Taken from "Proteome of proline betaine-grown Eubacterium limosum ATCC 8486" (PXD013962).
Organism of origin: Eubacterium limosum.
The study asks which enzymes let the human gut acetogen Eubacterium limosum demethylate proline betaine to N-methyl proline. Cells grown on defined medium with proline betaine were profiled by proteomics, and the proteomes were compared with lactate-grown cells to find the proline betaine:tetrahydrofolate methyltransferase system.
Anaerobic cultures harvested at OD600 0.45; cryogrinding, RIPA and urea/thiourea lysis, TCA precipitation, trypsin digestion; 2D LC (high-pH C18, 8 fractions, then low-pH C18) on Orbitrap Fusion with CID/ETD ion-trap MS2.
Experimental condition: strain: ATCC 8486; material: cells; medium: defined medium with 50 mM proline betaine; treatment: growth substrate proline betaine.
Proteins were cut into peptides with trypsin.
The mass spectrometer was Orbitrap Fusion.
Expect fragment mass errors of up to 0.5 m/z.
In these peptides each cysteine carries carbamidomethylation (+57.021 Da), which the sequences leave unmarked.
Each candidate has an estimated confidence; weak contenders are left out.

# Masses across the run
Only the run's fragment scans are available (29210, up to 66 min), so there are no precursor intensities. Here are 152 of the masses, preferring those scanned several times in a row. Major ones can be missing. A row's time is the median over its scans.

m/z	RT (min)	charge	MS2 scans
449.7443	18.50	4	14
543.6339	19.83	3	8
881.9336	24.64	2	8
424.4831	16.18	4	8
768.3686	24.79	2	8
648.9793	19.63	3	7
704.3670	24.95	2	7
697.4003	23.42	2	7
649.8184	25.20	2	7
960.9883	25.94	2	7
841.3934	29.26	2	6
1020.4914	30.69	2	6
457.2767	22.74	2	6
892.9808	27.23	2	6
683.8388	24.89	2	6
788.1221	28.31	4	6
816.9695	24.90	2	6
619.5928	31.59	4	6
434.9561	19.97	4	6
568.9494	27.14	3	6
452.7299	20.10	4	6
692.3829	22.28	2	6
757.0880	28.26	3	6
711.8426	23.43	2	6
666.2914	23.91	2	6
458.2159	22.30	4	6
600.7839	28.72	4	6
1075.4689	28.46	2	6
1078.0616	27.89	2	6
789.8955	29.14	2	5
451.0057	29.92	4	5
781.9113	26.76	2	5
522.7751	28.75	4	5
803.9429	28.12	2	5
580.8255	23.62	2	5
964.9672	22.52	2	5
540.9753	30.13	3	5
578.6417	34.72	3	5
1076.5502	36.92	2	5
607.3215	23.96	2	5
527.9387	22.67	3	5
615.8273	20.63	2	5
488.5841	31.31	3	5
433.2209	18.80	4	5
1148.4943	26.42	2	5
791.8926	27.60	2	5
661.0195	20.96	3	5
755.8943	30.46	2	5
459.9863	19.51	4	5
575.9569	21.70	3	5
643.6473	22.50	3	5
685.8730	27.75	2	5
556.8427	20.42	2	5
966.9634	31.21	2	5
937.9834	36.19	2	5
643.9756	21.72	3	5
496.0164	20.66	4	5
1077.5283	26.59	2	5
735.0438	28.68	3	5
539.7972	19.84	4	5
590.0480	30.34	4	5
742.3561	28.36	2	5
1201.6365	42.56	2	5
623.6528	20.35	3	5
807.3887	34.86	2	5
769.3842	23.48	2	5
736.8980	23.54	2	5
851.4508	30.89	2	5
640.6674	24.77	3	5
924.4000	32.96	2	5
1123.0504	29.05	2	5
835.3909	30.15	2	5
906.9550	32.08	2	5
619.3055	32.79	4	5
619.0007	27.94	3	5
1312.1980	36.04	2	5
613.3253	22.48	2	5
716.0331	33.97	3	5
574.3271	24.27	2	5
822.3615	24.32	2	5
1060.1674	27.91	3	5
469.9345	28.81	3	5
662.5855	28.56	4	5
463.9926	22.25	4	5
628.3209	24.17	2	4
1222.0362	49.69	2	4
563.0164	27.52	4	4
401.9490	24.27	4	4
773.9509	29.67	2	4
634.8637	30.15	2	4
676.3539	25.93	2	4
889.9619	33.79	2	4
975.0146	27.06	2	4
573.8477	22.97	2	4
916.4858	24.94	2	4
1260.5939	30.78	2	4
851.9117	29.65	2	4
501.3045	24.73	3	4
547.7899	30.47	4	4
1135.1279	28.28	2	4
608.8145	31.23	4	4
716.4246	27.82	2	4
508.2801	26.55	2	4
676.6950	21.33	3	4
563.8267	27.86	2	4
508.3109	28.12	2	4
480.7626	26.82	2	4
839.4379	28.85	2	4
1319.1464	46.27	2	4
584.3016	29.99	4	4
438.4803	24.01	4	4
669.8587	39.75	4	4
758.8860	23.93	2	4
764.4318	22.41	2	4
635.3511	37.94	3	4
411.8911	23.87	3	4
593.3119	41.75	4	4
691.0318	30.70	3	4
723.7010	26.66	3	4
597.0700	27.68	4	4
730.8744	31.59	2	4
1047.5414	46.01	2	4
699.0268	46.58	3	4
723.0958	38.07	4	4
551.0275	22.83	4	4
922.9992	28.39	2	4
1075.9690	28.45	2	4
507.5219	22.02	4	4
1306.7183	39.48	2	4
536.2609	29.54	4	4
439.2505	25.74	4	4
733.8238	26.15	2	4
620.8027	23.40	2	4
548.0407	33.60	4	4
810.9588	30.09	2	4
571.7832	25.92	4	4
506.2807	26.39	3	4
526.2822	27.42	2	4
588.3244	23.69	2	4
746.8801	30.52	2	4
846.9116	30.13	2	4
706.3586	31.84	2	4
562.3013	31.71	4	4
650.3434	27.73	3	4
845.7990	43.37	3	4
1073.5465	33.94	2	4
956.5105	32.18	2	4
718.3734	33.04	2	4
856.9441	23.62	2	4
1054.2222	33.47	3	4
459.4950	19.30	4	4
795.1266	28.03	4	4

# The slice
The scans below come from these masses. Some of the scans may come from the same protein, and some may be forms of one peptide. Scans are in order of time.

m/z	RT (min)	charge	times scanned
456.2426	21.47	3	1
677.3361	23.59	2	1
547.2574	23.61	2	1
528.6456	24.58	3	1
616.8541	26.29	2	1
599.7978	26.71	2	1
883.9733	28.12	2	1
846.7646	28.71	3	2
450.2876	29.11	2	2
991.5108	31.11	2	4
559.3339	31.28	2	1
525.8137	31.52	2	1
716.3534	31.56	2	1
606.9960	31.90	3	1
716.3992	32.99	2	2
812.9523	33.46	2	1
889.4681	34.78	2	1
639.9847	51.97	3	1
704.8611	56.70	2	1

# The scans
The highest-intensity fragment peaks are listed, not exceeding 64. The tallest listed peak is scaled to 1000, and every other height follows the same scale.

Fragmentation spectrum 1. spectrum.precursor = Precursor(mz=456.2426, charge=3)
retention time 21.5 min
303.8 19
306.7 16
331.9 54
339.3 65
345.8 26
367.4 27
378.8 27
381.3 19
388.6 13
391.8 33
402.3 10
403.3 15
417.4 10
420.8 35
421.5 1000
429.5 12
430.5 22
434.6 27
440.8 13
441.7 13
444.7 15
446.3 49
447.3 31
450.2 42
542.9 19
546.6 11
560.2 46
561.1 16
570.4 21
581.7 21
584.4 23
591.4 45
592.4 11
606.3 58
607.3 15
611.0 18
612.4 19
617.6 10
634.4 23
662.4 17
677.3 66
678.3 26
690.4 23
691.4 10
Sequence: VPHSIGVACGIEK
Confidence: 0.99
Annotation: y4 446.3, y5 606.3, y6 677.3, y6 2+ 339.3, y12 2+ 634.4, b6 591.4, b7 690.4, b7 2+ 345.8, b6 iso1 592.4, y5 iso1 607.3, y6 iso1 678.3, b7 iso1 691.4

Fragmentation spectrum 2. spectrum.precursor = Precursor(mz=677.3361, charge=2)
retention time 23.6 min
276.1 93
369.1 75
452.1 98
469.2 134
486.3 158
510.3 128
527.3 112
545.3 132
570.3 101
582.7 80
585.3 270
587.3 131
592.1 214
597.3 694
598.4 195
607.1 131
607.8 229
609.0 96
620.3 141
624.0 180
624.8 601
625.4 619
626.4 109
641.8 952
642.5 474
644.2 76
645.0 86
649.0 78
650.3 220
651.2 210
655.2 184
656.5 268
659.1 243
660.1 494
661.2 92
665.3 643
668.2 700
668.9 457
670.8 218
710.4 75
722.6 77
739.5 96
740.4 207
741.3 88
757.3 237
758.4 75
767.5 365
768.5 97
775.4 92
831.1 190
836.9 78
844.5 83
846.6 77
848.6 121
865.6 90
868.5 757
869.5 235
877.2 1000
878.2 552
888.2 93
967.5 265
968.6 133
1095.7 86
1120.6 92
Sequence: GNSQVTGISFESK
Confidence: 0.99
Annotation: y4 510.3, y5 597.3, y6 710.4, y7 767.5, y8 868.5, y9 967.5, y10 1095.7, y12 2+ 649.0, b5 486.3, b6 587.3, b7 644.2, b8 757.3, b9 844.5, b11 1120.6, b4-H2O 369.1, b5-NH3 469.2, b6-NH3 570.3, b8-NH3 740.4, parent-H2O 2+ 668.2, y5 iso1 598.4, b8-NH3 iso1 741.3, b8 iso1 758.4, y7 iso1 768.5, y8 iso1 869.5, y9 iso1 968.6

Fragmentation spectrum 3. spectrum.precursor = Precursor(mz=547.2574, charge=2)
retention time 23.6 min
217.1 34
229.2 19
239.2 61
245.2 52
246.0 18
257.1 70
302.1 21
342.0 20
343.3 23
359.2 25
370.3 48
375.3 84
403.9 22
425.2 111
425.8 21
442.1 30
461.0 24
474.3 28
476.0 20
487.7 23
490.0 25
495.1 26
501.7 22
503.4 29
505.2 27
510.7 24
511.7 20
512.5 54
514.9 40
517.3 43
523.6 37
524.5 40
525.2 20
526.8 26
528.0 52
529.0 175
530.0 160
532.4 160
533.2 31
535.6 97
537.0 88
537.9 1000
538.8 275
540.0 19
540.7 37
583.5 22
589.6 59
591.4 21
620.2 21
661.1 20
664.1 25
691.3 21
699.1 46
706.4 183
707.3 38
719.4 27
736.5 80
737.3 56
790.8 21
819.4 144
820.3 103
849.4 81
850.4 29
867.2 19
Sequence: DEIM(+15.99)DVVEK
Confidence: 0.99
Annotation: y3 375.3, y4 474.3, y6 736.5, y7 849.4, b2 245.2, b4 505.2, a2 217.1, parent-H2O 2+ 537.9, y7 iso1 850.4

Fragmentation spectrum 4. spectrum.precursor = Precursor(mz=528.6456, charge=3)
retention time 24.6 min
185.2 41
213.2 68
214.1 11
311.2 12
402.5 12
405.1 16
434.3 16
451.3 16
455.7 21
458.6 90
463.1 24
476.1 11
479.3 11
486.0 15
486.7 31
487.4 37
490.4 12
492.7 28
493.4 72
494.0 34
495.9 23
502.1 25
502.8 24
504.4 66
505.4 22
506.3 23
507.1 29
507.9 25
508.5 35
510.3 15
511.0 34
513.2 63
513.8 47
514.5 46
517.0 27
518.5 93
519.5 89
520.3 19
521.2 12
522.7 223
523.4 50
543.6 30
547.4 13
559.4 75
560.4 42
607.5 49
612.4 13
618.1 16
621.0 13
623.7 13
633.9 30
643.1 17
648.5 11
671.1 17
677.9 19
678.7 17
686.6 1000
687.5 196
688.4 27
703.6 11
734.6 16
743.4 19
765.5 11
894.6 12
Sequence: VISAQLGLSRPTVSR
Confidence: 0.99
Annotation: y5 559.4, y8 2+ 458.6, y9 2+ 486.7, y10 2+ 543.6, y11 2+ 607.5, y13 2+ 686.6, b2 213.2, a2 185.2, parent-H2O 3+ 522.7

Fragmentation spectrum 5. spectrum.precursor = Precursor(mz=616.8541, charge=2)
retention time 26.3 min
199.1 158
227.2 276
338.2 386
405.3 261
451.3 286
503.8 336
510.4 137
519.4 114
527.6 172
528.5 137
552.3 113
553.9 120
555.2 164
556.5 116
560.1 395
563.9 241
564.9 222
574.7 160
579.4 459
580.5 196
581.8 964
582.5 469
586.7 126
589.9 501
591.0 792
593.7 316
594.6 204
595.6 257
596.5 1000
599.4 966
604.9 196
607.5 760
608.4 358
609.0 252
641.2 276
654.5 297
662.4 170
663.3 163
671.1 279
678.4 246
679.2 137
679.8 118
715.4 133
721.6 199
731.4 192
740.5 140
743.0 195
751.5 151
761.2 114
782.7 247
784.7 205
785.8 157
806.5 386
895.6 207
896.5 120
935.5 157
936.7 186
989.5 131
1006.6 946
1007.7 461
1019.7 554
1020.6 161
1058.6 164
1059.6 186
Sequence: LIAEQVQIYR
Confidence: 0.99
Annotation: y2 338.2, y3 451.3, y4 579.4, y5 678.4, y6 806.5, y7 935.5, y8 1006.6, y8 2+ 503.8, b2 227.2, b6 654.5, b8 895.6, b9 1058.6, a2 199.1, y4 iso1 580.5, b8 iso1 896.5, y8 iso1 1007.7

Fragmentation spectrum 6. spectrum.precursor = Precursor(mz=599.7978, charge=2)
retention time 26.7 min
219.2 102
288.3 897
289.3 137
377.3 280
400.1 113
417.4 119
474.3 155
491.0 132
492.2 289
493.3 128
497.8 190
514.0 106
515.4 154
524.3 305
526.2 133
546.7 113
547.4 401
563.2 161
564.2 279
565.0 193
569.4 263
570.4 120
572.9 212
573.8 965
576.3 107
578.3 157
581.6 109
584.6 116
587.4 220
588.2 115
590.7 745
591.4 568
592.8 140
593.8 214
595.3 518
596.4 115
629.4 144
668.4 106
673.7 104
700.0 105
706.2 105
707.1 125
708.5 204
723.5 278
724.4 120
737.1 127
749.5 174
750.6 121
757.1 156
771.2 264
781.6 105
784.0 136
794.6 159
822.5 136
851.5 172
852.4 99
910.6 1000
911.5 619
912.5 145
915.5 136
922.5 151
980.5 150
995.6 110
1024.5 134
Sequence: FGN(+0.98)GNIAFTTR
Confidence: 0.95
Annotation: y4 524.3, y5 595.3, y6 708.5, y9 2+ 497.8, b10 1024.5, b5-NH3 474.3, b6-NH3 587.4, y3 or b4 377.3, y7 or b8 822.5, parent-H2O 2+ 590.7, y5 iso1 596.4

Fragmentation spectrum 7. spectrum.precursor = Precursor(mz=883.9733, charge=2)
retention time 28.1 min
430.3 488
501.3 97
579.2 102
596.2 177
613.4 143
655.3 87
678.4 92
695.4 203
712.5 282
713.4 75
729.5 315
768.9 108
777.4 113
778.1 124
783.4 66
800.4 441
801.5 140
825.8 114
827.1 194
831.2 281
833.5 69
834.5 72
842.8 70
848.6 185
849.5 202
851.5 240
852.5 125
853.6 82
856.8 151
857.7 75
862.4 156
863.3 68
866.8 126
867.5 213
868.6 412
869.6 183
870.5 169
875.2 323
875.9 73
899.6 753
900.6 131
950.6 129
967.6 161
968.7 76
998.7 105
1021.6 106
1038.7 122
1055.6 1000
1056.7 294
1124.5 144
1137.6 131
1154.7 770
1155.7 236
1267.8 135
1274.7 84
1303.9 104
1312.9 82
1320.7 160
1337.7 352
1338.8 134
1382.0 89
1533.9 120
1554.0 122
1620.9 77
Sequence: NVN(+0.98)GNIVGVVANNAPVSK
Confidence: 0.95
Annotation: y4 430.3, y5 501.3, y7 729.5, y8 800.4, y9 899.6, y10 998.7, y11 1055.6, y12 1154.7, y13 1267.8, y14 1382.0, y16 1554.0, y16 2+ 777.4, y17 2+ 827.1, b6 613.4, b7 712.5, b9 868.6, b10 967.6, b11 1038.7, b14 1337.7, b16 1533.9, b17 1620.9, y8-NH3 783.4, b7-NH3 695.4, b9-NH3 851.5, b10-NH3 950.6, b11-NH3 1021.6, b14-NH3 1320.7, parent-H2O 2+ 875.2, b7 iso1 713.4, y8 iso1 801.5, b9-NH3 iso1 852.5, b9 iso1 869.6, y9 iso1 900.6, b10 iso1 968.7, y11 iso1 1056.7, y12 iso1 1155.7, b14 iso1 1338.8

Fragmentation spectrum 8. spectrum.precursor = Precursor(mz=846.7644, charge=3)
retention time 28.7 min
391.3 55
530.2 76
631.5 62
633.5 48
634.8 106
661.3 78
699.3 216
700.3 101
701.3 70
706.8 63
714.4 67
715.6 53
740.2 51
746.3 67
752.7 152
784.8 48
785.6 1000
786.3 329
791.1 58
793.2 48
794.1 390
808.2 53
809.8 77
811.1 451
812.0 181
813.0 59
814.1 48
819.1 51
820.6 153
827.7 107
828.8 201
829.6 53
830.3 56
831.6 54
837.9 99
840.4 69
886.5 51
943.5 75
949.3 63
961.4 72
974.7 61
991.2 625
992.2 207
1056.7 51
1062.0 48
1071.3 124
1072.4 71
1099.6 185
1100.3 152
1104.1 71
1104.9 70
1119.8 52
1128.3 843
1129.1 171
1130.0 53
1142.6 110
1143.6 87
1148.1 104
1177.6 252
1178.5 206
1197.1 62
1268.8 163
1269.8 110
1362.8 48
Sequence: IAVGGCPNNCVKPDLNDLGIVGQK
Confidence: 0.99
Annotation: y7 714.4, y9 943.5, y10 1056.7, y12 1268.8, y12 2+ 634.8, y13 2+ 699.3, y15 2+ 828.8, y18 2+ 991.2, y19 2+ 1071.3, y20 2+ 1099.6, y21 2+ 1128.3, y21 3+ 752.7, y22 2+ 1177.6, y22 3+ 785.6, b11 1142.6, b21 2+ 1104.1, b11 iso1 1143.6, y12 iso1 1269.8

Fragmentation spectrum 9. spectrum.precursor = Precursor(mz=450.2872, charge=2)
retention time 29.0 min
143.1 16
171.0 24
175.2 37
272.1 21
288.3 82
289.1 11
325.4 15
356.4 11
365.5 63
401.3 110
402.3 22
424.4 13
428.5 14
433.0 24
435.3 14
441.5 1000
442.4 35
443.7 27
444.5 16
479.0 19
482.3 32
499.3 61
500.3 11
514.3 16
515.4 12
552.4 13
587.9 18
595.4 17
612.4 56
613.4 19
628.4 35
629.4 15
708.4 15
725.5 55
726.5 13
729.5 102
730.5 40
Sequence: GLTNILLR
Confidence: 0.99
Annotation: y1 175.2, y2 288.3, y3 401.3, y5 628.4, y6 729.5, y6 2+ 365.5, b2 171.0, b3 272.1, b5 499.3, b6 612.4, b7 725.5, b5-NH3 482.3, parent-H2O 2+ 441.5, y3 iso1 402.3, b5 iso1 500.3, b6 iso1 613.4, y5 iso1 629.4, b7 iso1 726.5, y6 iso1 730.5

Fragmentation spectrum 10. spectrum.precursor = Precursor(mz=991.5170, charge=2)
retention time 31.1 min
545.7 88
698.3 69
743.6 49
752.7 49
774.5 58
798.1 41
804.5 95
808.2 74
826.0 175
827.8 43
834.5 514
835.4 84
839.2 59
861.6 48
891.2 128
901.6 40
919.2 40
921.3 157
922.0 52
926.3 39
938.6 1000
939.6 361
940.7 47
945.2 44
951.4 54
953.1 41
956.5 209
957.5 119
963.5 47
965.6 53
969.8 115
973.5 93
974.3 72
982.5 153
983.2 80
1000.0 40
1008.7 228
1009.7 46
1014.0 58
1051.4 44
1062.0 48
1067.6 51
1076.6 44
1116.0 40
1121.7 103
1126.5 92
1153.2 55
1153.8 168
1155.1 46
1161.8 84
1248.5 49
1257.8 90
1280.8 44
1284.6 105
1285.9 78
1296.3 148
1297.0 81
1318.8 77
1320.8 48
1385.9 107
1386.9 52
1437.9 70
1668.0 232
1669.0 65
Sequence: NSLPNATYIGFTGTPISTK
Confidence: 0.99
Annotation: y8 804.5, y10 1008.7, y11 1121.7, y13 1385.9, y16 1668.0, y16 2+ 834.5, y17 2+ 891.2, b7 698.3, b8 861.6, b14 1437.9, b9-H2O 956.5, b13-H2O 1318.8, parent-H2O 2+ 982.5, b9-H2O iso1 957.5, y10 iso1 1009.7, y13 iso1 1386.9, y16 iso1 1669.0

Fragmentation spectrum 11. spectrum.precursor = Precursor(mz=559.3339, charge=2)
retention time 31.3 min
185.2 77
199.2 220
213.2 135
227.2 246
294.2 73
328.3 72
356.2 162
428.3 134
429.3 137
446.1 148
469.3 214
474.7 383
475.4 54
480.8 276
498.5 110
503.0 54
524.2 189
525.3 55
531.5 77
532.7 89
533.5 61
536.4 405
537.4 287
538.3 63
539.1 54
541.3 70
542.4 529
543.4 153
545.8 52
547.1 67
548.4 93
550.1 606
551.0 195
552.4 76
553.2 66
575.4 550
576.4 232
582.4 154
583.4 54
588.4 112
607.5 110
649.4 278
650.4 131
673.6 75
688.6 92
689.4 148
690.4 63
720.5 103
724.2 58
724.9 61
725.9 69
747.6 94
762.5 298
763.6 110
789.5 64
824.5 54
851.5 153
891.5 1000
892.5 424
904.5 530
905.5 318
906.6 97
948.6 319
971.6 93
Sequence: LIELINQFK
Confidence: 0.99
Annotation: y2 294.2, y4 536.4, y5 649.4, y6 762.5, y7 891.5, y8 2+ 503.0, b2 227.2, b3 356.2, b4 469.3, b5 582.4, b7 824.5, b8 971.6, a2 199.2, a3 328.3, parent-H2O 2+ 550.1, b5 iso1 583.4, y5 iso1 650.4, y6 iso1 763.6, y7 iso1 892.5

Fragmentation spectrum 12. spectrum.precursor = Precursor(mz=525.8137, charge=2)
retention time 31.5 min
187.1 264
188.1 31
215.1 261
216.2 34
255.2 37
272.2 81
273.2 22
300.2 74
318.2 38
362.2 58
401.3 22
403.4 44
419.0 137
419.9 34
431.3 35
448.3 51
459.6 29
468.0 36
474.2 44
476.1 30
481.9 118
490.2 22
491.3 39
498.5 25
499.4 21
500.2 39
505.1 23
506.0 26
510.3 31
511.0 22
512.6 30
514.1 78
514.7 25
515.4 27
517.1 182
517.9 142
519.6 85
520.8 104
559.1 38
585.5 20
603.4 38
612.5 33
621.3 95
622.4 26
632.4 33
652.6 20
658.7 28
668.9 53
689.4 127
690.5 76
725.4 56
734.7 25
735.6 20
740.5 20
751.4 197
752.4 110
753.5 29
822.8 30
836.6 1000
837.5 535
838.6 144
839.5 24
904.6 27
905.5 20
Sequence: TIFGLASLTK
Confidence: 0.99
Annotation: y4 448.3, y6 632.4, y7 689.4, y8 836.6, b2 215.1, b3 362.2, b6 603.4, b9 904.6, y4-NH3 431.3, b4-H2O 401.3, b6-H2O 585.5, a2 187.1, y8 2+ or b4 419.0, parent-H2O 2+ 517.1, y8 iso1 837.5

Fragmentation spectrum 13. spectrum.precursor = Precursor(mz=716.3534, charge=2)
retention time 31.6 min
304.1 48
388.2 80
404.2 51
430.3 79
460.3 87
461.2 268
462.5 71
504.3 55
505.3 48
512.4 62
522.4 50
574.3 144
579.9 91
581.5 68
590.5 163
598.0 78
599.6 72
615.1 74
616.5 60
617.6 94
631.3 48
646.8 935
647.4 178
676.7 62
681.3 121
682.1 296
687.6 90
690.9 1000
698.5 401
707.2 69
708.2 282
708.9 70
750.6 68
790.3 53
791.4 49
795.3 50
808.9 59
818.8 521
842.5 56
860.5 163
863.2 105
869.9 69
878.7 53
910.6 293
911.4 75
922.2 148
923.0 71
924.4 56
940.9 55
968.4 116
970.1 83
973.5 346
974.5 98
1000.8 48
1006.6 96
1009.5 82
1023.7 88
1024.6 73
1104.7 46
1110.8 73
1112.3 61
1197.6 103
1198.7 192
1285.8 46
Sequence: FSSSLDDYSGLLK
Confidence: 0.90
Annotation: y4 430.3, y8 910.6, y9 1023.7, y9 2+ 512.4, y10 1110.8, y11 1197.6, b5 522.4, b12 1285.8, y9-NH3 1006.6, y11-H2O 2+ 590.5, b3-H2O 304.1, b5-H2O 504.3, y8 iso1 911.4

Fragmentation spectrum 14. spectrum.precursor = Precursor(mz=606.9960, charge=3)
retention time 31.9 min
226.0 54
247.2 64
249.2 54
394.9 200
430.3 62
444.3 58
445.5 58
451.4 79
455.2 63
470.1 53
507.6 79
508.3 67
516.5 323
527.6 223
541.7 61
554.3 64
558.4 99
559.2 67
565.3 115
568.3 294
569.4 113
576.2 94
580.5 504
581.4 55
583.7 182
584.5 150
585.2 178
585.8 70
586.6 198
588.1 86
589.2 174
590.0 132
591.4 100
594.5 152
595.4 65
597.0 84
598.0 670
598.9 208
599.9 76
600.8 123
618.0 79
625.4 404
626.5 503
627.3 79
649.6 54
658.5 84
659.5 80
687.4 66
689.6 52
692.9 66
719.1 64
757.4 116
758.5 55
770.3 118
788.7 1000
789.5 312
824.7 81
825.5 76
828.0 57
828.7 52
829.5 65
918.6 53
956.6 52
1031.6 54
Sequence: NEPLDHVLLYGPPGLGK
Confidence: 0.90
Annotation: y6 568.3, y7 625.4, y8 2+ 394.9, y15 2+ 788.7, b8 918.6, b9 1031.6, b9 2+ 516.5, b10 2+ 598.0

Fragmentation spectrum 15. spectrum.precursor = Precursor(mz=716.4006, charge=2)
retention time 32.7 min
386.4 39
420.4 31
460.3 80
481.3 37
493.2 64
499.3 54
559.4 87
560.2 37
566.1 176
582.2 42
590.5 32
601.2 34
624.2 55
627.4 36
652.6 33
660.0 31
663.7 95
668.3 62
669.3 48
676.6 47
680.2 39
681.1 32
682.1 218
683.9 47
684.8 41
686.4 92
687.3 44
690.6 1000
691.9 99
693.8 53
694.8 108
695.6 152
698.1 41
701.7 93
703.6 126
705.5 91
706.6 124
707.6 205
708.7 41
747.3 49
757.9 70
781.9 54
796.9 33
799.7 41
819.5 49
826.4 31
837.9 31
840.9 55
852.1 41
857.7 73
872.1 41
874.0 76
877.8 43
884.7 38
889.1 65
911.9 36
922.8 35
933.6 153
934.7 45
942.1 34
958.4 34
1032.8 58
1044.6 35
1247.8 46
Sequence: AISGAVNFIVAVDR
Confidence: 0.90
Annotation: y4 460.3, y5 559.4, y7 819.5, y8 933.6, y9 1032.8, y12 1247.8, b6 499.3, b6-H2O 481.3, parent-H2O 2+ 707.6, y5 iso1 560.2, y8 iso1 934.7

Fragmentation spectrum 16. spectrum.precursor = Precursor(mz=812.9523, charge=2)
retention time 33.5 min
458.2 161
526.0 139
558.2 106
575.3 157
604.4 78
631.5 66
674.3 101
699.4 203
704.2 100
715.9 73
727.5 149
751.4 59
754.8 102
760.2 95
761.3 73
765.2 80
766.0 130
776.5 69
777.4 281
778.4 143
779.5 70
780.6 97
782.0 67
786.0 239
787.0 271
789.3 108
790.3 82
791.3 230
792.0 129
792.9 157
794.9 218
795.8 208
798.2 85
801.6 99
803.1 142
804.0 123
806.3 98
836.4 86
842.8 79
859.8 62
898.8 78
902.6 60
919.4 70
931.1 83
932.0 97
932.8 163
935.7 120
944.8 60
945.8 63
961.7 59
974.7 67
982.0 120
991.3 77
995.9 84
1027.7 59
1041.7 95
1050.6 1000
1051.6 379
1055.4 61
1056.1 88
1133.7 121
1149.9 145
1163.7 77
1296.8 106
Sequence: NITFVPLIGGMGHLR
Confidence: 0.90
Annotation: y7 727.5, y10 1050.6, y10 2+ 526.0, y11 1149.9, y12 1296.8, y13 2+ 699.4, b5 575.3, b8 898.8, b4-H2O 458.2, b5-NH3 558.2, y10 iso1 1051.6

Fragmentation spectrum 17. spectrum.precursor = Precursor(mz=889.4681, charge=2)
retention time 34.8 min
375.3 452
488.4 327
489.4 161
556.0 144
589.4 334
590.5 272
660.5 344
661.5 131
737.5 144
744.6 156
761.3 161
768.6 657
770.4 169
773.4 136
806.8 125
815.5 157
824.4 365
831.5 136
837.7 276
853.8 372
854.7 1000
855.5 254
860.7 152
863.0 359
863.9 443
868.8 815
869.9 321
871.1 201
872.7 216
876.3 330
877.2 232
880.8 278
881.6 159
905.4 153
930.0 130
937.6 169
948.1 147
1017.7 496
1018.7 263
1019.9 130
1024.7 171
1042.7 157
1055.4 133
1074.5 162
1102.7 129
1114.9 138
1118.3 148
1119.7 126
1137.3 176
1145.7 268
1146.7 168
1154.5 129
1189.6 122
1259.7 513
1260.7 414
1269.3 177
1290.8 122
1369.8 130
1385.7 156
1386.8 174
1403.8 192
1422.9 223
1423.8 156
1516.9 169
Sequence: LELYNQDELATIISR
Confidence: 0.99
Annotation: y3 375.3, y4 488.4, y5 589.4, y6 660.5, y7 773.4, y9 1017.7, y10 1145.7, y11 1259.7, y12 1422.9, y13 2+ 768.6, b7 876.3, b10 1189.6, b11 1290.8, b12 1403.8, b13 1516.9, b12-H2O 1385.7, b12-NH3 1386.8, y6 iso1 661.5, b7 iso1 877.2, y9 iso1 1018.7, y10 iso1 1146.7, y11 iso1 1260.7, y12 iso1 1423.8

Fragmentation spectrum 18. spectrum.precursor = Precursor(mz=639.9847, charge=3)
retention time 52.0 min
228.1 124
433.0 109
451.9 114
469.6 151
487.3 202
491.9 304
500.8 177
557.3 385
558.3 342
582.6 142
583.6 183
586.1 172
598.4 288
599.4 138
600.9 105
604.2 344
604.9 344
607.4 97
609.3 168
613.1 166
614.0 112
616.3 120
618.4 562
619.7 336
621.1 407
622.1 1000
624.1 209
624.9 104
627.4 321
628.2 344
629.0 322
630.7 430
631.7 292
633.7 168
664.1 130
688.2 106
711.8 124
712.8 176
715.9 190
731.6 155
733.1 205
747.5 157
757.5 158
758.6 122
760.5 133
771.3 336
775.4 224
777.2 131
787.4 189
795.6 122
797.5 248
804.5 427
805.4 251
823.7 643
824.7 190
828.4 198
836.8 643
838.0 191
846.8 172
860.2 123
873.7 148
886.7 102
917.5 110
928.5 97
Sequence: no confident match

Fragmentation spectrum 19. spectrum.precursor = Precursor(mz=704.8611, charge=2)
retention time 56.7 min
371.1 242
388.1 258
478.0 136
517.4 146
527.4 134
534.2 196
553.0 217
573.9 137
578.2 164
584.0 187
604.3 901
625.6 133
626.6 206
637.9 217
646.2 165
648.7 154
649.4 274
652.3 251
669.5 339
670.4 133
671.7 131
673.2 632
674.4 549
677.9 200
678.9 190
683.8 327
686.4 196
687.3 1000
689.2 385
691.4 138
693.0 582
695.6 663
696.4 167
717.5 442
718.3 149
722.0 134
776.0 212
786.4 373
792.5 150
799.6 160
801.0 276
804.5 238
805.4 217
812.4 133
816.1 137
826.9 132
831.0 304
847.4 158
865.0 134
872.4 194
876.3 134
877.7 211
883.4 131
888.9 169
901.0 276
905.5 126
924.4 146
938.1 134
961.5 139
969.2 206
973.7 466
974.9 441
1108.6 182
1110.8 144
Sequence: unknown

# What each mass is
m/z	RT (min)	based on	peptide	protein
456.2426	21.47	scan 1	VPHSIGVACGIEK	Transcriptional regulator (A0AAC9QS59)
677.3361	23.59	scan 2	GNSQVTGISFESK	Cell division protein FtsX (A0A6N3FFZ6)
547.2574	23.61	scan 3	DEIM(+15.99)DVVEK	(4Fe-4S)-binding protein (A0AAC9QSI0)
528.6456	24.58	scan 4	VISAQLGLSRPTVSR	Transcriptional regulator (A0AAC9QS59)
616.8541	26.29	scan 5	LIAEQVQIYR	Type I restriction enzyme endonuclease subunit (A0AAC9QW72)
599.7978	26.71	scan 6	FGN(+0.98)GNIAFTTR	(4Fe-4S)-binding protein (A0AAC9QSI0)
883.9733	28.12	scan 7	NVN(+0.98)GNIVGVVANNAPVSK	non-specific protein-tyrosine kinase (A0ABT5UV81)
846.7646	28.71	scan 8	IAVGGCPNNCVKPDLNDLGIVGQK	(4Fe-4S)-binding protein (A0AAC9QSI0)
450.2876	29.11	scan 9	GLTNILLR	non-specific protein-tyrosine kinase (A0ABT5UV81)
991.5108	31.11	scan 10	NSLPNATYIGFTGTPISTK	Type I restriction enzyme endonuclease subunit (A0AAC9QW72)
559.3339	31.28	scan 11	LIELINQFK	non-specific protein-tyrosine kinase (A0ABT5UV81)
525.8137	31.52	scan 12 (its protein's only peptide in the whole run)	TIFGLASLTK	Serine hydrolase (A0ABT5URG8) (rests on one peptide)
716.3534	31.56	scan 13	FSSSLDDYSGLLK	Cell division protein FtsX (A0A6N3FFZ6)
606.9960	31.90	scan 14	NEPLDHVLLYGPPGLGK	ruvB
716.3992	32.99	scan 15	AISGAVNFIVAVDR	Type I restriction enzyme endonuclease subunit (A0AAC9QW72)
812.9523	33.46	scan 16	NITFVPLIGGMGHLR	Transcriptional regulator (A0AAC9QS59)
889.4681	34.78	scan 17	LELYNQDELATIISR	ruvB
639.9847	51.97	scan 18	unknown	-
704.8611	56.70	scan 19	unknown	-

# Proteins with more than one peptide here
- Scans 1, 4 and 16: 3 peptides of Transcriptional regulator (B2M23_04030, A0AAC9QS59). These scans cover residues 27-41, 136-150 and 274-286 of its 316 residues.
- Scans 2 and 13: 2 peptides of Cell division protein FtsX (ftsX_1, A0A6N3FFZ6). These scans cover residues 97-109 and 116-128 of its 315 residues.
- Scans 3, 6 and 8: 3 peptides of (4Fe-4S)-binding protein (B2M23_04635, A0AAC9QSI0). These scans cover residues 51-61, 139-162 and 249-257 of its 311 residues.
- Scans 5, 10 and 15: 3 peptides of Type I restriction enzyme endonuclease subunit (B2M23_14885, A0AAC9QW72). These scans cover residues 418-436, 728-741 and 856-865 of its 1045 residues.
- Scans 7, 9 and 11: 3 peptides of non-specific protein-tyrosine kinase (PTZ04_20180, A0ABT5UV81). These scans cover residues 90-97, 134-142 and 194-211 of its 244 residues.
- Scans 14 and 17: 2 peptides of Holliday junction branch migration complex subunit RuvB (ruvB, A0AAC9W2Y2). These scans cover residues 50-66 and 179-193 of its 342 residues.